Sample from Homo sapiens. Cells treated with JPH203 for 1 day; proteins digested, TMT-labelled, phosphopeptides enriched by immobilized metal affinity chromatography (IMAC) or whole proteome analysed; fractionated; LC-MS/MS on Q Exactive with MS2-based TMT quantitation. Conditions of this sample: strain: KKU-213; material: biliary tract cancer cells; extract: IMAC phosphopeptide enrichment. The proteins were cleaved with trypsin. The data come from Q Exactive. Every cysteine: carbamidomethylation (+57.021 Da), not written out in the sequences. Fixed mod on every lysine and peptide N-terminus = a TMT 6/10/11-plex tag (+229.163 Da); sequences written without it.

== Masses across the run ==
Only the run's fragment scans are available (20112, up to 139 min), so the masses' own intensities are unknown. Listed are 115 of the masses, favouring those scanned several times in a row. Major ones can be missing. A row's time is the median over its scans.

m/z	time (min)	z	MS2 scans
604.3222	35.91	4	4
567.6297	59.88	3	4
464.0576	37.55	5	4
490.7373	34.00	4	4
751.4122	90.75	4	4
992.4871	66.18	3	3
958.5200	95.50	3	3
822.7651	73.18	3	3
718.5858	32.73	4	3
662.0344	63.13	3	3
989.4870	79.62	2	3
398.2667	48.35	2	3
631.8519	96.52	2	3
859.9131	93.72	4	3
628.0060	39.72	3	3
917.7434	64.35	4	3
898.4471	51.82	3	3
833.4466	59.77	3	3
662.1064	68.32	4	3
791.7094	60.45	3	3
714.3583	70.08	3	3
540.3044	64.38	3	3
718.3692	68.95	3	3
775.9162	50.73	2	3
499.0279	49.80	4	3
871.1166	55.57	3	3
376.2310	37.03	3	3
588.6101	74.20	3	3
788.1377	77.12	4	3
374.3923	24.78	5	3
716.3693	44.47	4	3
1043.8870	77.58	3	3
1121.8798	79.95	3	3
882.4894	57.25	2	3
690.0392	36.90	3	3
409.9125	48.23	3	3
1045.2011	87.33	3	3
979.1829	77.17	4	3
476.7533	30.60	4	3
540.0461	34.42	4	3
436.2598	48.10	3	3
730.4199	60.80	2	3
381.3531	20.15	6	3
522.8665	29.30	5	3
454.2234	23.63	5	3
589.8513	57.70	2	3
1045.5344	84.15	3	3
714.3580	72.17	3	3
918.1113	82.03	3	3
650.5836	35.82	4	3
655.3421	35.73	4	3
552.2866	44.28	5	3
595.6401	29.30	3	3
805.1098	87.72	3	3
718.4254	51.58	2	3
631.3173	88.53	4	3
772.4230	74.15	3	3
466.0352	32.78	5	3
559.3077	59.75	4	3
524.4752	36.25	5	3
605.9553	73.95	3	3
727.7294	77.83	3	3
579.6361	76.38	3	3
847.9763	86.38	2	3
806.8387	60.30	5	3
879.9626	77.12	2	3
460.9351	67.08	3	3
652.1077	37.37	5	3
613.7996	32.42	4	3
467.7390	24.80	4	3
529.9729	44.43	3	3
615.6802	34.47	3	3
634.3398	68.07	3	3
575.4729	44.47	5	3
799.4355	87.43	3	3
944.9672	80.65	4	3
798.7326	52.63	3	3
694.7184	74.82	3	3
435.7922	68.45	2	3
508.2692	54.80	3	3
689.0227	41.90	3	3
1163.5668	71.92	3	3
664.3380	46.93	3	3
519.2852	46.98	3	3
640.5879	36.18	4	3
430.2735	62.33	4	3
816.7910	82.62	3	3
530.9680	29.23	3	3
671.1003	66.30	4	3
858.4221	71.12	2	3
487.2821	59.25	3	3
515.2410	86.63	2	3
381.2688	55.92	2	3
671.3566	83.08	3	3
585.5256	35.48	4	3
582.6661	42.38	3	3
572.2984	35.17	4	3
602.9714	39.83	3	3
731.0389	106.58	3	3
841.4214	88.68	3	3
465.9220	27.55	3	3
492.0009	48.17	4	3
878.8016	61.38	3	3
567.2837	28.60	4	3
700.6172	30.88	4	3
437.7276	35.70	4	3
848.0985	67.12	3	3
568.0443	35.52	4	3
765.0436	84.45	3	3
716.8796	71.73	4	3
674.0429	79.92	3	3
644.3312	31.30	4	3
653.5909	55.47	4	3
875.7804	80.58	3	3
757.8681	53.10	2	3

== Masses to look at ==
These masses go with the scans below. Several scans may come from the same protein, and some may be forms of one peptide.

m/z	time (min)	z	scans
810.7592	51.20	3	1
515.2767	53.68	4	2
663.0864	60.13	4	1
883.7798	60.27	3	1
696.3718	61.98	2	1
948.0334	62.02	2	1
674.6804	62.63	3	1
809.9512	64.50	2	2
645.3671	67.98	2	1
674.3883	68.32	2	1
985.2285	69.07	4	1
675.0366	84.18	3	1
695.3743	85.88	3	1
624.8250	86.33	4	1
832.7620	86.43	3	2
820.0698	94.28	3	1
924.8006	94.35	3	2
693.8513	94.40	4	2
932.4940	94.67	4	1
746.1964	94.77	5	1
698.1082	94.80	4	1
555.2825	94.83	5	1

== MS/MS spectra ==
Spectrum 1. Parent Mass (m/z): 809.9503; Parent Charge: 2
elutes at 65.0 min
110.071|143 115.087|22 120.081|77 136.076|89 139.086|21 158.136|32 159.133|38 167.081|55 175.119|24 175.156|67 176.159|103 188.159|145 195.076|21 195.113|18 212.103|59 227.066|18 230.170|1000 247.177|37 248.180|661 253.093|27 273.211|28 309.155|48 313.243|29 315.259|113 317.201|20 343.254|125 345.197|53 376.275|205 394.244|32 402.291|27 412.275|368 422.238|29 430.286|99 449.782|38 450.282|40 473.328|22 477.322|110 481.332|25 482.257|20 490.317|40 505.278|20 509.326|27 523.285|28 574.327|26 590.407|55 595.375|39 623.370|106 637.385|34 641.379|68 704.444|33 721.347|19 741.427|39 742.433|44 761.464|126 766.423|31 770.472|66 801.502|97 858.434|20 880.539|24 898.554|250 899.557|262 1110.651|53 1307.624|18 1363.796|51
Peak identities: 376.275 (y1 +K), 477.322 (y2 +T), 590.407 (y3 +L), 704.444 (y4 +N), 801.502 (y5 +P), 898.554 (y6 +P), 449.782 (y6^2), 343.254 (b1 +L), 721.347 (b4 +S[Phospho]PN), 880.539 (y6-H2O), 412.275 (b2-H3PO4), 509.326 (b3-H3PO4), 623.370 (b4-H3PO4), 315.259 (a1), 482.257 (a2), 309.155 (PNP internal), 422.238 (PPNL internal), 523.285 (PPNLT internal), 230.170 (whole tag), 450.282 (y6^2 13C), 899.557 (y6 13C)
Call: LS[Phospho]PNPPNLTK (confident)
From: SWI/SNF-related matrix-associated actin-dependent regulator of chromatin subfamily A member 4 (SMARCA4, P51532)

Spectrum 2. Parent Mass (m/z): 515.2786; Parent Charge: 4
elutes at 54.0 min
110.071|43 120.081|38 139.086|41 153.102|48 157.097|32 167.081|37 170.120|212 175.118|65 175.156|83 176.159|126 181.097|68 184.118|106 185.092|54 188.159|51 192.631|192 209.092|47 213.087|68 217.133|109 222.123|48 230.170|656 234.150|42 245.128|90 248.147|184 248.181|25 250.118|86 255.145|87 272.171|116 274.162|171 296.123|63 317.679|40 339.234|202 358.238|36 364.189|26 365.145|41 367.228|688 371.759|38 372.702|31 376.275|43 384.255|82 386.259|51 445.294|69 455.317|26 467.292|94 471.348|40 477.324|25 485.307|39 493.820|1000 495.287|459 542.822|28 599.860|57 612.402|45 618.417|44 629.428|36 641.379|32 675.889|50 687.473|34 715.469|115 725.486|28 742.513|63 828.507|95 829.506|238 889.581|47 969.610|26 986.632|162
Peak identities: 175.118 (y1 +R), 272.171 (y2 +P), 629.428 (y3 +K), 742.513 (y4 +L), 371.759 (y4^2), 889.581 (y5 +F), 445.294 (y5^2), 986.632 (y6 +P), 493.820 (y6^2), 599.860 (y8^2 +PD), 367.228 (b1 +H), 184.118 (b1^2), 495.287 (b2 +Q), 248.147 (b2^2), 255.145 (y2-NH3), 612.402 (y3-NH3), 725.486 (y4-NH3), 969.610 (y6-NH3), 485.307 (y6-NH3^2), 542.822 (y7-NH3^2), 641.379 (y9-H3PO4^2), 339.234 (a1), 467.292 (a2), 157.097 (PS-CO internal), 167.081 (PS-H2O internal), 185.092 (PS internal), 213.087 (PD internal), 217.133 (PF-CO internal), 245.128 (PF internal), 455.317 (KP internal), 471.348 (LK internal), 618.417 (FLK internal), 715.469 (PFLK internal), 110.071 (imm H), 120.081 (imm F), 230.170 (whole tag)
Call: HQPST[Phospho]PDPFLKPR (fairly confident); else HQPS[Phospho]TPDPFLKPR (doubtful)
From: Histone-lysine N-methyltransferase 2D (KMT2D, O14686)

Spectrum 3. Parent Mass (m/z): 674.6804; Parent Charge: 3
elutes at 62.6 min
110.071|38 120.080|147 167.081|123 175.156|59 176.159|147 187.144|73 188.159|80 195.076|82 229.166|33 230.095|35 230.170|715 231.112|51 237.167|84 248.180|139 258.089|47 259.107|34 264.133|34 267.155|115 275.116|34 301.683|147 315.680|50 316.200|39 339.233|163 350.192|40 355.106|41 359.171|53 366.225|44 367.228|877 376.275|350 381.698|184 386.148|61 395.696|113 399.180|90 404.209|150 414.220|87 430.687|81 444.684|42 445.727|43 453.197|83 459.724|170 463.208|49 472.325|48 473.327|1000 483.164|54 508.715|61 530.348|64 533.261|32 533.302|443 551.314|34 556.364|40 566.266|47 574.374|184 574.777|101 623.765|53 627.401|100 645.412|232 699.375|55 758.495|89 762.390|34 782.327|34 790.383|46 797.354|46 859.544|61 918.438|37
Peak identities: 376.275 (y1 +K), 473.327 (y2 +P), 237.167 (y2^2), 574.374 (y3 +T), 645.412 (y4 +A), 758.495 (y5 +I), 859.544 (y6 +T), 367.228 (b1 +H), 444.684 (b5^2), 508.715 (b6^2 +Q), 556.364 (y3-H2O), 627.401 (y4-H2O), 533.302 (b3-H3PO4), 267.155 (b3-H3PO4^2), 315.680 (b4-H3PO4^2), 790.383 (b5-H3PO4), 395.696 (b5-H3PO4^2), 918.438 (b6-H3PO4), 459.724 (b6-H3PO4^2), 533.261 (b7-H3PO4^2), 623.765 (b8-H2O^2), 339.233 (a1), 230.095 (PC-CO internal), 258.089 (PC internal), 386.148 (PCQ internal), 110.071 (imm H), 120.080 (imm F), 230.170 (whole tag)
Call: HPS[Phospho]PCQFTIATPK (confident)
From: Histone-lysine N-methyltransferase 2D (KMT2D, O14686)

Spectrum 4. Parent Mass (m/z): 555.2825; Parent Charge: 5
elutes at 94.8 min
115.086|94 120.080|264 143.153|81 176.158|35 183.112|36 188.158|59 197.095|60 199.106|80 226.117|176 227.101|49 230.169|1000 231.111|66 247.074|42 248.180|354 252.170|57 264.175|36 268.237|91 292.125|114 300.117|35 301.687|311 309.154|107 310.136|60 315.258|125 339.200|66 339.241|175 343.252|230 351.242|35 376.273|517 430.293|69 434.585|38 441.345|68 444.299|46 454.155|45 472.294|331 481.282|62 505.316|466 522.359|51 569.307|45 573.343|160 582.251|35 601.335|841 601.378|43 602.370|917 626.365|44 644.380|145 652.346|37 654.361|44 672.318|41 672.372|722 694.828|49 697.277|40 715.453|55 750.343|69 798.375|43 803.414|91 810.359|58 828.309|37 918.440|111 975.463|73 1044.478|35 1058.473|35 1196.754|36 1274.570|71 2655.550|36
Peak identities: 376.273 (y1 +K), 505.316 (y2 +E), 602.370 (y3 +P), 301.687 (y3^2), 715.453 (y4 +L), 343.252 (b1 +I), 472.294 (b2 +E), 601.335 (b3 +E), 672.372 (b4 +A), 803.414 (b5 +M), 918.440 (b6 +D), 975.463 (b7 +G), 654.361 (b4-H2O), 1044.478 (b8-H2O), 1274.570 (b10-H3PO4), 315.258 (a1), 444.299 (a2), 573.343 (a3), 644.380 (a4), 199.106 (PE-CO internal), 226.117 (PQ internal), 227.101 (PE internal), 247.074 (MD internal), 339.200 (PQL internal), 120.080 (imm F), 230.169 (whole tag)
Call: IEEAMDGSET[Phospho]PQLFTVLPEK (tentative); else IEEAMDGS[Phospho]ETPQLFTVLPEK (doubtful)
From: Splicing factor 3B subunit 2 (SF3B2, Q13435)

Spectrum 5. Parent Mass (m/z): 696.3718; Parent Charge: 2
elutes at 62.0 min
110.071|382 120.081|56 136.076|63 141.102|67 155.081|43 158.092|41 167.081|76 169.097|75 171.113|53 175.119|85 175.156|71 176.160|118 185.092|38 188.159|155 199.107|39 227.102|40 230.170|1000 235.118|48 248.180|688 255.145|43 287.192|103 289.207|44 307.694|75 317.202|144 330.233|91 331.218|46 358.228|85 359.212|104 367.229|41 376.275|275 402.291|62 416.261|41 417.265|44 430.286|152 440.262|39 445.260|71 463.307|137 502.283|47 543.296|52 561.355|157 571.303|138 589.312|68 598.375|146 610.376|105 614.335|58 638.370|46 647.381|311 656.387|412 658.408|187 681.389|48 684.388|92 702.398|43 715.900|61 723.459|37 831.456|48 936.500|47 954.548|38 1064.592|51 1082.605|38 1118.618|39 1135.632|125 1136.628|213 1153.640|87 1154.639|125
Peak identities: 376.275 (y1 +K), 463.307 (y2 +S), 610.376 (y3 +F), 723.459 (y4 +I), 287.192 (b1 +G), 358.228 (b2 +A), 445.260 (b3 +S), 502.283 (b4 +G), 571.303 (b5-H3PO4), 684.388 (b6-H3PO4), 831.456 (b7-H3PO4), 330.233 (a2), 417.265 (a3), 647.381 (precursor-H3PO4^2), 120.081 (imm F), 230.170 (whole tag)
Call: GASGS[Phospho]IFSK (confident)
From: Serine/threonine-protein kinase MARK2 (MARK2, Q7KZI7)

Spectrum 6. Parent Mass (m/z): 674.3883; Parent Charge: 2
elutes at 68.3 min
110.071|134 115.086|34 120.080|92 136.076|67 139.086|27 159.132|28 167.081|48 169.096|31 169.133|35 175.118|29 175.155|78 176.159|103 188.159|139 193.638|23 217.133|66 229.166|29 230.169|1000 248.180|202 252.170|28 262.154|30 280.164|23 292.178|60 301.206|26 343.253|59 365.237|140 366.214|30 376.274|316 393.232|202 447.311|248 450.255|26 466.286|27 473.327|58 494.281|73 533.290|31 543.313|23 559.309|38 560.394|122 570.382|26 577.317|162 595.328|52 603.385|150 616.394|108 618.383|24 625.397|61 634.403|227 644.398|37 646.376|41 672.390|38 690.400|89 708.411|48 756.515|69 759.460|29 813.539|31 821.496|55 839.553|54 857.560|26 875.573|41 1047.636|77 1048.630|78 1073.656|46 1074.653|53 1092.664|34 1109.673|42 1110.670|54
Peak identities: 376.274 (y1 +K), 447.311 (y2 +A), 560.394 (y3 +I), 393.232 (b1 +Y), 494.281 (b2 +T), 756.515 (y5-H3PO4), 857.560 (y6-H3PO4), 577.317 (b3-H3PO4), 690.400 (b4-H3PO4), 365.237 (a1), 466.286 (a2), 625.397 (precursor-H3PO4^2), 136.076 (imm Y), 230.169 (whole tag)
Call: YTT[Phospho]LIAK (confident)
From: Testin (TES, Q9UGI8)

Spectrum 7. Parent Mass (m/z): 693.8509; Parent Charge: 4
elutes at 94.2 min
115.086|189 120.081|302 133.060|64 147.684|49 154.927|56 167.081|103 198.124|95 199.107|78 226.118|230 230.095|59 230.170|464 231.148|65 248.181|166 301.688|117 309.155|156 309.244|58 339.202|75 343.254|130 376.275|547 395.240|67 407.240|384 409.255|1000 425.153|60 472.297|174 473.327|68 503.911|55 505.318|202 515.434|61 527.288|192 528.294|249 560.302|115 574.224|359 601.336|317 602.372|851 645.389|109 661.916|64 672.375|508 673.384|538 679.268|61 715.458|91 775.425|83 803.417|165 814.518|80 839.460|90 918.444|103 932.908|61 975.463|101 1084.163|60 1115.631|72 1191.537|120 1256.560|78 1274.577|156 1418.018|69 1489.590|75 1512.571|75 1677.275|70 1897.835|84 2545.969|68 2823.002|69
Peak identities: 376.275 (y1 +K), 505.318 (y2 +E), 602.372 (y3 +P), 301.688 (y3^2), 715.458 (y4 +L), 814.518 (y5 +V), 343.254 (b1 +I), 472.297 (b2 +E), 601.336 (b3 +E), 672.375 (b4 +A), 803.417 (b5 +M), 918.444 (b6 +D), 975.463 (b7 +G), 1191.537 (b9 +SE), 1274.577 (b10-H3PO4), 775.425 (a5), 339.202 (PQL internal), 120.081 (imm F), 230.170 (whole tag)
Call: IEEAMDGSET[Phospho]PQLFTVLPEK (leaning); else IEEAMDGSETPQLFT[Phospho]VLPEK (doubtful)
From: Splicing factor 3B subunit 2 (SF3B2, Q13435)

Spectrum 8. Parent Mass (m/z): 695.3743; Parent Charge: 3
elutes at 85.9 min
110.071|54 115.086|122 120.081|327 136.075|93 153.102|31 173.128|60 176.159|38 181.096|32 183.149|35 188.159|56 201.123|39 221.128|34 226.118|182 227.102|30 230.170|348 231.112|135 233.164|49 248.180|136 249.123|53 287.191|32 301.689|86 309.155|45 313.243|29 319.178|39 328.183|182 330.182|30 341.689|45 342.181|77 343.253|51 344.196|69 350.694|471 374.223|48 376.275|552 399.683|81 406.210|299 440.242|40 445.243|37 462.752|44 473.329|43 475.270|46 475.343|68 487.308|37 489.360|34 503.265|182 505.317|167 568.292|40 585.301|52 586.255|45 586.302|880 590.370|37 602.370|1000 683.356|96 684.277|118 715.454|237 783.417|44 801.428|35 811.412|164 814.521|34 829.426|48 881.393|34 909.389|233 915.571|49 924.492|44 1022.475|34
Peak identities: 376.275 (y1 +K), 505.317 (y2 +E), 602.370 (y3 +P), 301.689 (y3^2), 715.454 (y4 +L), 814.521 (y5 +V), 915.571 (y6 +T), 287.191 (b1 +G), 374.223 (b2 +S), 503.265 (b3 +E), 684.277 (b4 +T[Phospho]), 909.389 (b6 +PQ), 1022.475 (b7 +L), 487.308 (y2-H2O), 586.302 (b4-H3PO4), 683.356 (b5-H3PO4), 811.412 (b6-H3PO4), 924.492 (b7-H3PO4), 475.270 (a3), 881.393 (a6), 173.128 (TV-CO internal), 201.123 (TV internal), 221.128 (FT-CO internal), 226.118 (PQ internal), 227.102 (PE internal), 231.112 (FT-H2O internal), 249.123 (FT internal), 120.081 (imm F), 230.170 (whole tag)
Call: GSET[Phospho]PQLFTVLPEK (confident)
From: Splicing factor 3B subunit 2 (SF3B2, Q13435)

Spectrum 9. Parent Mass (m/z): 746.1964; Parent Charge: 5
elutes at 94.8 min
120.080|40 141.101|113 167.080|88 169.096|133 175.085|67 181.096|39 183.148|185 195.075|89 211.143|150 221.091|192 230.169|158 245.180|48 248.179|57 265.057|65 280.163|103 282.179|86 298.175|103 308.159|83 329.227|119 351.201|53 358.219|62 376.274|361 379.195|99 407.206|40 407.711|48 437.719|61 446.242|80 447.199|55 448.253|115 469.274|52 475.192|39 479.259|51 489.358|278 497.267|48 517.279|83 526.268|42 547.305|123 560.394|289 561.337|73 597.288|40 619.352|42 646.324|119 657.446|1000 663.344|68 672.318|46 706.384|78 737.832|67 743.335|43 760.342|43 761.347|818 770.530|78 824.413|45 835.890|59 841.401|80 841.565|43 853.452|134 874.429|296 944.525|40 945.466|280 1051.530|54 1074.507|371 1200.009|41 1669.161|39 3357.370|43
Peak identities: 376.274 (y1 +K), 489.358 (y2 +I), 245.180 (y2^2), 560.394 (y3 +A), 657.446 (y4 +P), 329.227 (y4^2), 770.530 (y5 +I), 841.565 (y6 +A), 446.242 (b2 +SE), 517.279 (b3 +A), 646.324 (b4 +E), 761.347 (b5 +D), 874.429 (b6 +L), 945.466 (b7 +A), 1074.507 (b8 +E), 743.335 (b5-H2O), 141.101 (AP-CO internal), 169.096 (AP internal), 183.148 (PL-CO internal), 211.143 (PL internal), 265.057 (PS[Phospho] internal), 280.163 (PLS-H2O internal), 282.179 (APL internal), 298.175 (PLS internal), 475.192 (PS[Phospho]PL internal), 497.267 (PLSQA internal), 230.169 (whole tag)
Call: SEAEDLAEPLSSTEGVAPLSQAPS[Phospho]PLAIPAIK (doubtful); else SEAEDLAEPLS[Phospho]STEGVAPLSQAPSPLAIPAIK (doubtful); else SEAEDLAEPLSS[Phospho]TEGVAPLSQAPSPLAIPAIK (doubtful); else SEAEDLAEPLSST[Phospho]EGVAPLSQAPSPLAIPAIK (doubtful)
From: Nuclear factor related to kappa-B-binding protein (NFRKB, Q6P4R8)

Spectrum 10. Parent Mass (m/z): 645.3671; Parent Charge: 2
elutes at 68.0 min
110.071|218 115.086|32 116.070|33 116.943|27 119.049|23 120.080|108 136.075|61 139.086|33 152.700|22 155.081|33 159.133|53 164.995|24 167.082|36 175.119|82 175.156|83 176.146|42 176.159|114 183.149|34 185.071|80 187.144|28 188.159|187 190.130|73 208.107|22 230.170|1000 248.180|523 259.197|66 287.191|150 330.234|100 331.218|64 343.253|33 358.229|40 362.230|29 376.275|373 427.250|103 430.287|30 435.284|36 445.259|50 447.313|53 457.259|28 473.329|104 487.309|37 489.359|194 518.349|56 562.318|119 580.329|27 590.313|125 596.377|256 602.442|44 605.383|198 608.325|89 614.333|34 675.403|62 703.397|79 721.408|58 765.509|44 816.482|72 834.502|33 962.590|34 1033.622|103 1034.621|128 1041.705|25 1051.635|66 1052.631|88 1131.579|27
Peak identities: 376.275 (y1 +K), 489.359 (y2 +L), 602.442 (y3 +I), 765.509 (y4 +Y), 287.191 (b1 +G), 358.229 (b2 +A), 427.250 (b3-H3PO4), 590.313 (b4-H3PO4), 703.397 (b5-H3PO4), 816.482 (b6-H3PO4), 259.197 (a1), 330.234 (a2), 596.377 (precursor-H3PO4^2), 136.075 (imm Y), 230.170 (whole tag)
Call: GAS[Phospho]YILK (fairly confident)
From: Leukocyte elastase inhibitor (SERPINB1, P30740)

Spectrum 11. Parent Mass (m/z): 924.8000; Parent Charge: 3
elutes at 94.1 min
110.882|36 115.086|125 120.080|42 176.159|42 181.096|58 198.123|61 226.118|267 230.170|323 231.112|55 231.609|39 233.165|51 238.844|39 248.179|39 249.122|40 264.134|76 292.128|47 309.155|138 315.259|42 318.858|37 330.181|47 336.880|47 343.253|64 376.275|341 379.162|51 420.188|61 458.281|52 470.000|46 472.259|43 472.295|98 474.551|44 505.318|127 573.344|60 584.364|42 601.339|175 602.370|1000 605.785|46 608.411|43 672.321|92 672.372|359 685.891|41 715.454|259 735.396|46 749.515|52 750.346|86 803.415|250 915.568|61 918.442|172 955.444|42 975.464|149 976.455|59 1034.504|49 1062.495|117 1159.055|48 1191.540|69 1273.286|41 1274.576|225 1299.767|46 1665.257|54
Against scan 8, the neutral mass is about 688.28 Da heavier. Shared peaks include that scan's y1, y2, y3, y4 and y6. Shifted by that mass: that scan's b1 to 975.464 (b7 here), b2 to 1062.495 (b8 here), b3 to 1191.540 (b9 here).
Peak identities: 376.275 (y1 +K), 505.318 (y2 +E), 602.370 (y3 +P), 715.454 (y4 +L), 915.568 (y6 +TV), 343.253 (b1 +I), 472.295 (b2 +E), 601.339 (b3 +E), 672.372 (b4 +A), 803.415 (b5 +M), 918.442 (b6 +D), 975.464 (b7 +G), 1062.495 (b8 +S), 1191.540 (b9 +E), 584.364 (y3-H2O), 1274.576 (b10-H3PO4), 315.259 (a1), 573.344 (a3), 1034.504 (a8), 198.123 (PQ-CO internal), 226.118 (PQ internal), 231.112 (FT-H2O internal), 249.122 (FT internal), 120.080 (imm F), 230.170 (whole tag)
Call: IEEAMDGSET[Phospho]PQLFTVLPEK (confident)
From: Splicing factor 3B subunit 2 (SF3B2, Q13435)

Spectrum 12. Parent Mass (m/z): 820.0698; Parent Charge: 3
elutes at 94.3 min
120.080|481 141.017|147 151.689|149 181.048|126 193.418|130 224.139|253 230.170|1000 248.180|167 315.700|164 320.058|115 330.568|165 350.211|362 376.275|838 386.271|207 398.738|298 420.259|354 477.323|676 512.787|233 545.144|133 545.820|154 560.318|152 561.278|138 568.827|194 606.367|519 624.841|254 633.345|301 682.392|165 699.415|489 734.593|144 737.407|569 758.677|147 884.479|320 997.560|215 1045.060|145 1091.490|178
Peak identities: 376.275 (y1 +K), 477.323 (y2 +T), 606.367 (y3 +E), 737.407 (y4 +M), 884.479 (y5 +F), 997.560 (y6 +L), 386.271 (b1 +R), 315.700 (b3^2 +ML), 699.415 (b4-H3PO4), 350.211 (b4-H3PO4^2), 398.738 (b5-H3PO4^2), 561.278 (b8-H3PO4^2), 120.080 (imm F), 230.170 (whole tag)
Call: RMLS[Phospho]PASS[Phospho]LELFMETK (leaning); else RMLS[Phospho]PAS[Phospho]SLELFMETK (doubtful)
From: Transcription factor HIVEP2 (HIVEP2, P31629)

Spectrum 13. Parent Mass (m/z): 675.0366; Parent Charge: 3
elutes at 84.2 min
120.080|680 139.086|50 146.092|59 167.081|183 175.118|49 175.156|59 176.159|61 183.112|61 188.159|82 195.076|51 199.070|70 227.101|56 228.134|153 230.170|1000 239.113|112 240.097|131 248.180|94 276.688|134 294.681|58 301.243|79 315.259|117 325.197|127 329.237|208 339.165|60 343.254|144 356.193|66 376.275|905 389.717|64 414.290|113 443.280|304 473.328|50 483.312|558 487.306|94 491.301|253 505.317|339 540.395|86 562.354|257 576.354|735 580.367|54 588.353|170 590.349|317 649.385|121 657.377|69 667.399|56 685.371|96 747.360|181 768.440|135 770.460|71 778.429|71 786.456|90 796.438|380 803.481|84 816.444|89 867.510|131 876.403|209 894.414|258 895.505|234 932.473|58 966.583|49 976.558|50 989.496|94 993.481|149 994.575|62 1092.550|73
Peak identities: 376.275 (y1 +K), 505.317 (y2 +E), 576.354 (y3 +A), 803.481 (y5 +QV), 343.254 (b1 +L), 414.290 (b2 +A), 894.414 (b6), 993.481 (b7 +V), 1092.550 (b8 +V), 487.306 (y2-H2O), 786.456 (y5-NH3), 483.312 (b3-H3PO4), 580.367 (b4-H3PO4), 667.399 (b5-H3PO4), 747.360 (b5-H2O), 796.438 (b6-H3PO4), 876.403 (b6-H2O), 895.505 (b7-H3PO4), 994.575 (b8-H3PO4), 315.259 (a1), 228.134 (VQ internal), 356.193 (VQQ internal), 230.170 (whole tag)
Call: LAS[Phospho]PSEVVQQVAEK (confident)
From: Transcription factor HIVEP2 (HIVEP2, P31629)

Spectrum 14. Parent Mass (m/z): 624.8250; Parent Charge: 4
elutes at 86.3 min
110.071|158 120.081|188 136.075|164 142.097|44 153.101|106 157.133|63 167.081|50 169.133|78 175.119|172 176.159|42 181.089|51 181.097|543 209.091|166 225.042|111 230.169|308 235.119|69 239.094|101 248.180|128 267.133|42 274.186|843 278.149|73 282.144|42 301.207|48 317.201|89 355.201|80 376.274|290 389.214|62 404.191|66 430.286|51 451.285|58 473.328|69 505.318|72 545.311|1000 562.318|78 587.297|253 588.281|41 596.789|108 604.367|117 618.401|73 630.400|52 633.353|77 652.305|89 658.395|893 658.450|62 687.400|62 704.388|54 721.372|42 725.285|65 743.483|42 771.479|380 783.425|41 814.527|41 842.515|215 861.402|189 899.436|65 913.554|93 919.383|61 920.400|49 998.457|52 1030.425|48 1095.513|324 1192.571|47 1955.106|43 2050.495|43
Peak identities: 175.119 (y1 +R), 274.186 (y2 +V), 389.214 (y3 +D), 861.402 (y7), 998.457 (y8 +H), 1095.513 (y9 +P), 1192.571 (y10 +P), 596.789 (y10^2), 317.201 (b1 +S), 430.286 (b2 +L), 545.311 (b3 +D), 658.395 (b4 +L), 771.479 (b5 +L), 842.515 (b6 +A), 913.554 (b7 +A), 630.400 (a4), 743.483 (a5), 814.527 (a6), 235.119 (PH internal), 110.071 (imm H), 230.169 (whole tag)
Call: SLDLLAALPT[Phospho]PPHNQTEDVR (confident)
From: Histone-lysine N-methyltransferase 2D (KMT2D, O14686)

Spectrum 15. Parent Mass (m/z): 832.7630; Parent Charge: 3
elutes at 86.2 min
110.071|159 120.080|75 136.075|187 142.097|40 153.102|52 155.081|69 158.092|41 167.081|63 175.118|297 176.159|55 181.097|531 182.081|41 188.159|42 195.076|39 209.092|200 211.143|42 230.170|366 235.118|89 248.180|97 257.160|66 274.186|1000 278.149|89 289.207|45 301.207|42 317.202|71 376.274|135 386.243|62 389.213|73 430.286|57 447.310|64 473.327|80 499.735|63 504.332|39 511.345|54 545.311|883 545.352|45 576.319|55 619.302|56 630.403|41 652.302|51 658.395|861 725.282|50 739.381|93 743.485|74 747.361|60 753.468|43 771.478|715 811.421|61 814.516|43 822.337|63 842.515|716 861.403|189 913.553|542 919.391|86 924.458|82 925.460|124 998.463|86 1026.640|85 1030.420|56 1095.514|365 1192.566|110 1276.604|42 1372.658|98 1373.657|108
The same neutral mass as scan 14, in a different charge state and at about the same time. The peaks in common include that scan's b7, y1, y2, y3, y7, y8, y9 and y10.
Peak identities: 175.118 (y1 +R), 274.186 (y2 +V), 389.213 (y3 +D), 619.302 (y5 +TE), 747.361 (y6 +Q), 861.403 (y7 +N), 998.463 (y8 +H), 499.735 (y8^2), 1095.514 (y9 +P), 1192.566 (y10 +P), 317.202 (b1 +S), 430.286 (b2 +L), 545.311 (b3 +D), 658.395 (b4 +L), 771.478 (b5 +L), 842.515 (b6 +A), 913.553 (b7 +A), 1026.640 (b8 +L), 158.092 (y1-NH3), 257.160 (y2-NH3), 1372.658 (y12-H3PO4), 753.468 (b5-H2O), 289.207 (a1), 630.403 (a4), 743.485 (a5), 814.516 (a6), 211.143 (LP internal), 235.118 (PH internal), 110.071 (imm H), 230.170 (whole tag), 1373.657 (y12-H3PO4 13C)
Call: SLDLLAALPT[Phospho]PPHNQTEDVR (confident)
From: Histone-lysine N-methyltransferase 2D (KMT2D, O14686)

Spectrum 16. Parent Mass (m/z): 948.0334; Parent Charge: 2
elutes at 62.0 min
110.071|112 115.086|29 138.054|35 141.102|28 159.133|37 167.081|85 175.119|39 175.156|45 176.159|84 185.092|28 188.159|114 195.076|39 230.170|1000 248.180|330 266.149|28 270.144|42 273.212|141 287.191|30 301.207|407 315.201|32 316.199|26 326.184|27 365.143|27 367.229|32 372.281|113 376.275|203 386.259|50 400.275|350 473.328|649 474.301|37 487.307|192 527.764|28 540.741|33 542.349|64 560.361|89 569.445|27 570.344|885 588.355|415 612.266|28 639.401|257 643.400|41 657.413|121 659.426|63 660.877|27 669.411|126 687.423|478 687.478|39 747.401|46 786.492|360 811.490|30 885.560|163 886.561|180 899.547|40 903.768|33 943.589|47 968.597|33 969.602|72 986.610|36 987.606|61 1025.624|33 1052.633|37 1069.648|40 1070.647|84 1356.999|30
Peak identities: 376.275 (y1 +K), 473.328 (y2 +P), 560.361 (y3 +S), 657.413 (y4 +P), 301.207 (b1 +A), 400.275 (b2 +V), 487.307 (b3 +S), 588.355 (b4 +T), 687.423 (b5 +V), 786.492 (b6 +V), 885.560 (b7 +V), 986.610 (b8 +T), 542.349 (y3-H2O), 639.401 (y4-H2O), 811.490 (y6-H3PO4), 570.344 (b4-H2O), 669.411 (b5-H2O), 968.597 (b8-H2O), 1069.648 (b9-H3PO4), 273.212 (a1), 372.281 (a2), 659.426 (a5), 167.081 (PS-H2O internal), 185.092 (PS internal), 230.170 (whole tag), 886.561 (b7 13C)
Call: AVSTVVVTT[Phospho]APSPK (fairly confident)
From: Nuclear factor related to kappa-B-binding protein (NFRKB, Q6P4R8)

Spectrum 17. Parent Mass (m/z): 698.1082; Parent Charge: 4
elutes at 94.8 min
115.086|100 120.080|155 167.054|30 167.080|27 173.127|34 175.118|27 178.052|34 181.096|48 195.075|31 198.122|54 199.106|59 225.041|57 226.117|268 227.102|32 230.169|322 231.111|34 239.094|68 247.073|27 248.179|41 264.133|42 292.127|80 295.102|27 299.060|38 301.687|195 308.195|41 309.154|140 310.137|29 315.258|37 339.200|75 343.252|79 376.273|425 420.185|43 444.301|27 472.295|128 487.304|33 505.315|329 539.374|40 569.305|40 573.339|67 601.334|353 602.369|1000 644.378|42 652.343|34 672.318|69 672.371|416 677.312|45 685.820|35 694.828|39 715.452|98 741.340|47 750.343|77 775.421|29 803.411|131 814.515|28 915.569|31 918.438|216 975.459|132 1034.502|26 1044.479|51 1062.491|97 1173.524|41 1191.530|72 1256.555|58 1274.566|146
Peak identities: 376.273 (y1 +K), 505.315 (y2 +E), 602.369 (y3 +P), 301.687 (y3^2), 715.452 (y4 +L), 814.515 (y5 +V), 915.569 (y6 +T), 343.252 (b1 +I), 472.295 (b2 +E), 601.334 (b3 +E), 672.371 (b4 +A), 803.411 (b5 +M), 918.438 (b6 +D), 975.459 (b7 +G), 487.304 (y2-H2O), 1044.479 (b8-H3PO4), 1173.524 (b9-H3PO4), 1274.566 (b10-H3PO4), 315.258 (a1), 444.301 (a2), 573.339 (a3), 644.378 (a4), 775.421 (a5), 199.106 (PE-CO internal), 227.102 (PE internal), 247.073 (MD internal), 120.080 (imm F), 230.169 (whole tag)
Call: IEEAMDGS[Phospho]ETP[Oxidation]QLFTVLPEK via the M+1 peak (fairly confident)
From: Splicing factor 3B subunit 2 (SF3B2, Q13435)

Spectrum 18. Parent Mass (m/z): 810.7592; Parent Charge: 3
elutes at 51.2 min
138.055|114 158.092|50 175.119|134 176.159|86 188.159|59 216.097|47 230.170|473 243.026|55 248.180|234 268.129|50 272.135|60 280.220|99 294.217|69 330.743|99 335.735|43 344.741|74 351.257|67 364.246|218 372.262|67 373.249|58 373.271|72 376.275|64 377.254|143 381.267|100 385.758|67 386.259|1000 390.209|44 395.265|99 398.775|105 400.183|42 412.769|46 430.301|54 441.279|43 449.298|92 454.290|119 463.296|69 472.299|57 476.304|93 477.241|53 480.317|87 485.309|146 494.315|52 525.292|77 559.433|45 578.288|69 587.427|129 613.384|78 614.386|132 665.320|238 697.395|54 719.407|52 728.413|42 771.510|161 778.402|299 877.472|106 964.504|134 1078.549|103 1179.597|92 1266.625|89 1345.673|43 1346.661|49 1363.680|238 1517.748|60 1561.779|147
Peak identities: 175.119 (y1 +R), 390.209 (y3 +TN), 477.241 (y4 +S), 578.288 (y5 +T), 665.320 (y6 +S), 778.402 (y7 +L), 877.472 (y8 +V), 964.504 (y9 +S), 1078.549 (y10 +N), 1179.597 (y11 +T), 1266.625 (y12 +S), 1363.680 (y13 +P), 1561.779 (y15 +PT), 587.427 (b1 +K), 294.217 (b1^2), 344.741 (b2^2 +T), 158.092 (y1-NH3), 272.135 (y2-NH3), 1345.673 (y13-H2O), 1346.661 (y13-NH3), 335.735 (b2-H2O^2), 771.510 (b3-H3PO4), 386.259 (b3-H3PO4^2), 485.309 (b5-H3PO4^2), 525.292 (b5-H2O^2), 728.413 (b10-H3PO4^2), 559.433 (a1), 216.097 (TN internal), 400.183 (PSTN internal), 230.170 (whole tag)
Call: KTT[Phospho]PTPSTNSVLSTSTNR (fairly confident)
From: Serine/threonine-protein kinase MARK2 (MARK2, Q7KZI7)

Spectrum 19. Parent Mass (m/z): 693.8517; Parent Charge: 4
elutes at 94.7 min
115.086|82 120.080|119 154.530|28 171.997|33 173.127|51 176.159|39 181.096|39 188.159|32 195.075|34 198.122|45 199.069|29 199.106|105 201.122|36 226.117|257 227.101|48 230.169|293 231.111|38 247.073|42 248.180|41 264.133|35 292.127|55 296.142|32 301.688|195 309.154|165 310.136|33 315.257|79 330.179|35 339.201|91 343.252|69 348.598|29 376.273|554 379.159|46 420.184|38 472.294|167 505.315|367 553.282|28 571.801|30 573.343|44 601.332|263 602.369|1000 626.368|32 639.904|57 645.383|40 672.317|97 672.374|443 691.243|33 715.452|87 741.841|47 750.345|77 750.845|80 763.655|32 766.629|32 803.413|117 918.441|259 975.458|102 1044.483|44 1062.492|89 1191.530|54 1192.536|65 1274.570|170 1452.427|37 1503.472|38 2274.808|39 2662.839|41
Same neutral mass as scan 11, in a different charge state. Shared peaks include scan 11's b6, b7, b8, b9, y1, y2, y3 and y4.
Peak identities: 376.273 (y1 +K), 505.315 (y2 +E), 602.369 (y3 +P), 301.688 (y3^2), 715.452 (y4 +L), 343.252 (b1 +I), 472.294 (b2 +E), 601.332 (b3 +E), 672.374 (b4 +A), 803.413 (b5 +M), 918.441 (b6 +D), 975.458 (b7 +G), 1062.492 (b8 +S), 1191.530 (b9 +E), 1044.483 (b8-H2O), 1274.570 (b10-H3PO4), 315.257 (a1), 573.343 (a3), 173.127 (TV-CO internal), 198.122 (PQ-CO internal), 199.106 (PE-CO internal), 201.122 (TV internal), 226.117 (PQ internal), 227.101 (PE internal), 247.073 (MD internal), 339.201 (PQL internal), 120.080 (imm F), 230.169 (whole tag), 1192.536 (b9 13C)
Call: IEEAMDGSET[Phospho]PQLFTVLPEK (leaning); else IEEAMDGSETPQLFT[Phospho]VLPEK (doubtful)
From: Splicing factor 3B subunit 2 (SF3B2, Q13435)

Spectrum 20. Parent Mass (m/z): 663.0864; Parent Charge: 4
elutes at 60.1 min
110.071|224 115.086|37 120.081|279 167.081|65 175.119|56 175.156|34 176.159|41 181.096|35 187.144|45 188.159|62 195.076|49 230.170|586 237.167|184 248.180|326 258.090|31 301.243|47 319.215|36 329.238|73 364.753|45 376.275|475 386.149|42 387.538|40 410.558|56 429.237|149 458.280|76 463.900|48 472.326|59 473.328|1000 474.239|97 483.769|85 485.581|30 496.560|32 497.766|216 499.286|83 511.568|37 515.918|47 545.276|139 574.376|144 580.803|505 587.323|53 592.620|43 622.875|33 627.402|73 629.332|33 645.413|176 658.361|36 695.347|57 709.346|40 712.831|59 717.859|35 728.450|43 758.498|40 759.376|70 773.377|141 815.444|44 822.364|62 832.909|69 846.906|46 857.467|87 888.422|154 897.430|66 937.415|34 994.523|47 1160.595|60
Compared with scan 3, the neutral mass is about 627.30 Da heavier. Shared peaks include scan 3's y1, y2, y2^2, y3, y4 and y5. Moved by the same mass, divided by the ion's charge: scan 3's b1 to 994.523 (b7 here), b6^2 to 822.364 (b12^2 here).
Peak identities: 376.275 (y1 +K), 473.328 (y2 +P), 237.167 (y2^2), 574.376 (y3 +T), 645.413 (y4 +A), 758.498 (y5 +I), 329.238 (b1 +V), 458.280 (b2 +E), 587.323 (b3 +E), 857.467 (b6 +GGR), 429.237 (b6^2), 994.523 (b7 +H), 497.766 (b7^2), 822.364 (b12^2), 627.402 (y4-H2O), 888.422 (y13-NH3^2), 1160.595 (b9-H3PO4), 580.803 (b9-H3PO4^2), 629.332 (b10-H3PO4^2), 709.346 (b11-H3PO4^2), 773.377 (b12-H3PO4^2), 846.906 (b13-H3PO4^2), 897.430 (b14-H3PO4^2), 937.415 (b14-H2O^2), 301.243 (a1), 258.090 (PC internal), 386.149 (PCQ internal), 110.071 (imm H), 120.081 (imm F), 230.170 (whole tag)
Call: VEEGGRHPS[Phospho]PCQFTIATPK (confident)
From: Histone-lysine N-methyltransferase 2D (KMT2D, O14686)

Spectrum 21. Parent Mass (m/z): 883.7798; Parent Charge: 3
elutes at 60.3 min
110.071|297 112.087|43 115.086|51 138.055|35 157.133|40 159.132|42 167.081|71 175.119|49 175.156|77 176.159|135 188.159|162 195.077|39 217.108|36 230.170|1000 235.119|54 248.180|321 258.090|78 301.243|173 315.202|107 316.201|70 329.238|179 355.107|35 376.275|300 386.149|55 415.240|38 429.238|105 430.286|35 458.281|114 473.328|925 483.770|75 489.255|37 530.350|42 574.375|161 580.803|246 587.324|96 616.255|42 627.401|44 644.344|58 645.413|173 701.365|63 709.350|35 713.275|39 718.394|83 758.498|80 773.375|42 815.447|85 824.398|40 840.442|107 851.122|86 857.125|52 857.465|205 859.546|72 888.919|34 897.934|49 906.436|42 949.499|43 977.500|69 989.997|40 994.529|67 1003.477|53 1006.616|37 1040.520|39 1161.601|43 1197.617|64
Same neutral mass as scan 20, at another charge and at about the same time. Shared peaks include that scan's b6, b6^2, b7, y1, y2, y3, y4 and y5.
Peak identities: 376.275 (y1 +K), 473.328 (y2 +P), 574.375 (y3 +T), 645.413 (y4 +A), 758.498 (y5 +I), 859.546 (y6 +T), 1006.616 (y7 +F), 329.238 (b1 +V), 458.281 (b2 +E), 587.324 (b3 +E), 644.344 (b4 +G), 701.365 (b5 +G), 857.465 (b6 +R), 429.238 (b6^2), 994.529 (b7 +H), 627.401 (y4-H2O), 840.442 (b6-NH3), 977.500 (b7-NH3), 489.255 (b7-NH3^2), 580.803 (b9-H3PO4^2), 709.350 (b11-H3PO4^2), 773.375 (b12-H3PO4^2), 301.243 (a1), 430.286 (a2), 851.122 (precursor-H3PO4^3), 235.119 (HP internal), 258.090 (PC internal), 386.149 (PCQ internal), 110.071 (imm H), 112.087 (imm R-NH3), 230.170 (whole tag)
Call: VEEGGRHPS[Phospho]PCQFTIATPK (confident)
From: Histone-lysine N-methyltransferase 2D (KMT2D, O14686)

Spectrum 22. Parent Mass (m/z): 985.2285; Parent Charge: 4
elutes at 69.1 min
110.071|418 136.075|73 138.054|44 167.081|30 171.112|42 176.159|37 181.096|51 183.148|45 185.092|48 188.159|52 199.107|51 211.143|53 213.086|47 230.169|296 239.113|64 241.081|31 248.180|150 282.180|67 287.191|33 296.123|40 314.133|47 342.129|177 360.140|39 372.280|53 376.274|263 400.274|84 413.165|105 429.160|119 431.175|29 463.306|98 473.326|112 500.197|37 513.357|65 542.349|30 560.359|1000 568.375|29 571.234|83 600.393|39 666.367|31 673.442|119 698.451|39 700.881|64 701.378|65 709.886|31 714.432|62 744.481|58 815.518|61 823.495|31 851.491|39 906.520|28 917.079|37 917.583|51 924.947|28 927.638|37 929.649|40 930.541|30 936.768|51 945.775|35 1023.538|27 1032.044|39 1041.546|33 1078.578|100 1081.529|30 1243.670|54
Peak identities: 376.274 (y1 +K), 463.306 (y2 +S), 560.359 (y3 +P), 673.442 (y4 +I), 744.481 (y5 +A), 815.518 (y6 +A), 930.541 (y7 +D), 1243.670 (y10 +PSE), 287.191 (b1 +G), 400.274 (b2 +L), 513.357 (b3 +L), 600.393 (b4 +S), 714.432 (b5 +N), 851.491 (b6 +H), 542.349 (y3-H2O), 1078.578 (b9-H3PO4), 666.367 (b11-H3PO4^2), 709.886 (b12-H3PO4^2), 1081.529 (b18-NH3^2), 372.280 (a2), 823.495 (a6), 167.081 (SP-H2O internal), 171.112 (PT-CO internal), 181.096 (PT-H2O internal), 183.148 (IP-CO internal), 185.092 (SP internal), 199.107 (PT internal), 211.143 (IP internal), 239.113 (HT internal), 282.180 (AIP internal), 296.123 (PSE-H2O internal), 314.133 (PSE internal), 429.160 (PSED internal), 500.197 (PSEDA internal), 571.234 (PSEDAA internal), 110.071 (imm H), 136.075 (imm Y), 230.169 (whole tag)
Call: GLLSNHTGS[Phospho]PRSPSTTYLHT[Phospho]PTPSEDAAIPSK (doubtful); else GLLSNHTGS[Phospho]PRSPSTTYLHTPT[Phospho]PSEDAAIPSK (doubtful); else GLLSNHT[Phospho]GSPRSPSTTYLHT[Phospho]PTPSEDAAIPSK (doubtful); else GLLSNHTGS[Phospho]PRSPS[Phospho]TTYLHTPTPSEDAAIPSK (doubtful)
From: Chromatin assembly factor 1 subunit A (CHAF1A, Q13111), if the peptide is right

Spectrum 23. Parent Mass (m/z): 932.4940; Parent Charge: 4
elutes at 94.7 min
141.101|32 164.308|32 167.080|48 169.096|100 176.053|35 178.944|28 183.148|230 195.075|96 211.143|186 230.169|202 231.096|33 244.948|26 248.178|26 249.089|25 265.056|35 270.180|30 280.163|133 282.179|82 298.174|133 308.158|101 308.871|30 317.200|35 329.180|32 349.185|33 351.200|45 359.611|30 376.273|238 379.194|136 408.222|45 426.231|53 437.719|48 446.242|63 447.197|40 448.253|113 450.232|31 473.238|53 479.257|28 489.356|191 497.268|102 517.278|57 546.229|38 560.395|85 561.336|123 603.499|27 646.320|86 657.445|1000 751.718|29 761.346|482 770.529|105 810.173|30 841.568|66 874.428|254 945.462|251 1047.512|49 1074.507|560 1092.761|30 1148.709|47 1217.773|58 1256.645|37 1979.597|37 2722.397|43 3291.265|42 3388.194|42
Peak identities: 376.273 (y1 +K), 489.356 (y2 +I), 560.395 (y3 +A), 657.445 (y4 +P), 770.529 (y5 +I), 841.568 (y6 +A), 317.200 (b1 +S), 446.242 (b2 +E), 517.278 (b3 +A), 646.320 (b4 +E), 761.346 (b5 +D), 874.428 (b6 +L), 945.462 (b7 +A), 1074.507 (b8 +E), 1217.773 (y10-H3PO4), 141.101 (AP-CO internal), 169.096 (AP internal), 183.148 (PL-CO internal), 211.143 (PL internal), 231.096 (TE internal), 265.056 (PS[Phospho] internal), 280.163 (PLS-H2O internal), 282.179 (APL internal), 298.174 (PLS internal), 329.180 (LSQ internal), 426.231 (PLSQ internal), 497.268 (PLSQA internal), 546.229 (PS[Phospho]PLA internal), 230.169 (whole tag)
Call: SEAEDLAEPLSSTEGVAPLSQAPS[Phospho]PLAIPAIK (leaning)
From: Nuclear factor related to kappa-B-binding protein (NFRKB, Q6P4R8), if the peptide is right

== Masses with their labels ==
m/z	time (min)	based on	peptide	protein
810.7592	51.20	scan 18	KTT[Phospho]PTPSTNSVLSTSTNR	MARK2
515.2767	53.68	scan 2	HQPST[Phospho]PDPFLKPR (site uncertain)	KMT2D
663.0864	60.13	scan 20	VEEGGRHPS[Phospho]PCQFTIATPK	KMT2D
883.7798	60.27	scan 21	VEEGGRHPS[Phospho]PCQFTIATPK	KMT2D
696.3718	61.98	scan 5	GASGS[Phospho]IFSK	MARK2
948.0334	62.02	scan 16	AVSTVVVTT[Phospho]APSPK	NFRKB
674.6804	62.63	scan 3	HPS[Phospho]PCQFTIATPK	KMT2D
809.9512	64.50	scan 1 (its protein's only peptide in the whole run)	LS[Phospho]PNPPNLTK	SMARCA4 (rests on one peptide)
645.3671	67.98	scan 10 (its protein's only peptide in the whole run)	GAS[Phospho]YILK	SERPINB1 (rests on one peptide)
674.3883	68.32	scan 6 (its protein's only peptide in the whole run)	YTT[Phospho]LIAK	TES (rests on one peptide)
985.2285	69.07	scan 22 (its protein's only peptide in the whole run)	GLLSNHTGS[Phospho]PRSPSTTYLHT[Phospho]PTPSEDAAIPSK (only a guess)	CHAF1A, if the peptide is right (rests on one peptide)
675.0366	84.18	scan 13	LAS[Phospho]PSEVVQQVAEK	HIVEP2
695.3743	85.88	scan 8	GSET[Phospho]PQLFTVLPEK	SF3B2
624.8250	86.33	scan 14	SLDLLAALPT[Phospho]PPHNQTEDVR	KMT2D
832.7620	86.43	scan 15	SLDLLAALPT[Phospho]PPHNQTEDVR	KMT2D
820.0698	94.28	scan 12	RMLS[Phospho]PASS[Phospho]LELFMETK (site uncertain)	HIVEP2
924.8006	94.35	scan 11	IEEAMDGSET[Phospho]PQLFTVLPEK	SF3B2
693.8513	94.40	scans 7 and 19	IEEAMDGSET[Phospho]PQLFTVLPEK (site uncertain)	SF3B2
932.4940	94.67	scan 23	SEAEDLAEPLSSTEGVAPLSQAPS[Phospho]PLAIPAIK (uncertain)	NFRKB, if the peptide is right
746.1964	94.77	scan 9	SEAEDLAEPLSSTEGVAPLSQAPS[Phospho]PLAIPAIK (site uncertain)	NFRKB
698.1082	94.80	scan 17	IEEAMDGS[Phospho]ETP[Oxidation]QLFTVLPEK via the M+1 peak	SF3B2
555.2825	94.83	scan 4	IEEAMDGSET[Phospho]PQLFTVLPEK (site uncertain)	SF3B2

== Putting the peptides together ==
- Scans 2, 3, 14, 15, 20 and 21: 4 peptides of Histone-lysine N-methyltransferase 2D (KMT2D, O14686). These scans cover residues 2236-2248, 3122-3140 and 4673-4692 of its 5537 residues.
- Scans 4, 7, 8, 11, 17 and 19: 2 peptides of Splicing factor 3B subunit 2 (SF3B2, Q13435). These scans cover residues 771-790 of its 895 residues.
- Scans 5 and 18: 2 peptides of Serine/threonine-protein kinase MARK2 (MARK2, Q7KZI7). These scans cover residues 465-482 and 629-637 of its 788 residues.
- Scans 9 and 16: 2 peptides of Nuclear factor related to kappa-B-binding protein (NFRKB, Q6P4R8). These scans cover residues 328-359 and 1280-1293 of its 1299 residues. Scan 23 may belong here too.
- Scans 12 and 13: 2 peptides of Transcription factor HIVEP2 (HIVEP2, P31629). These scans cover residues 69-82 and 1440-1455 of its 2446 residues.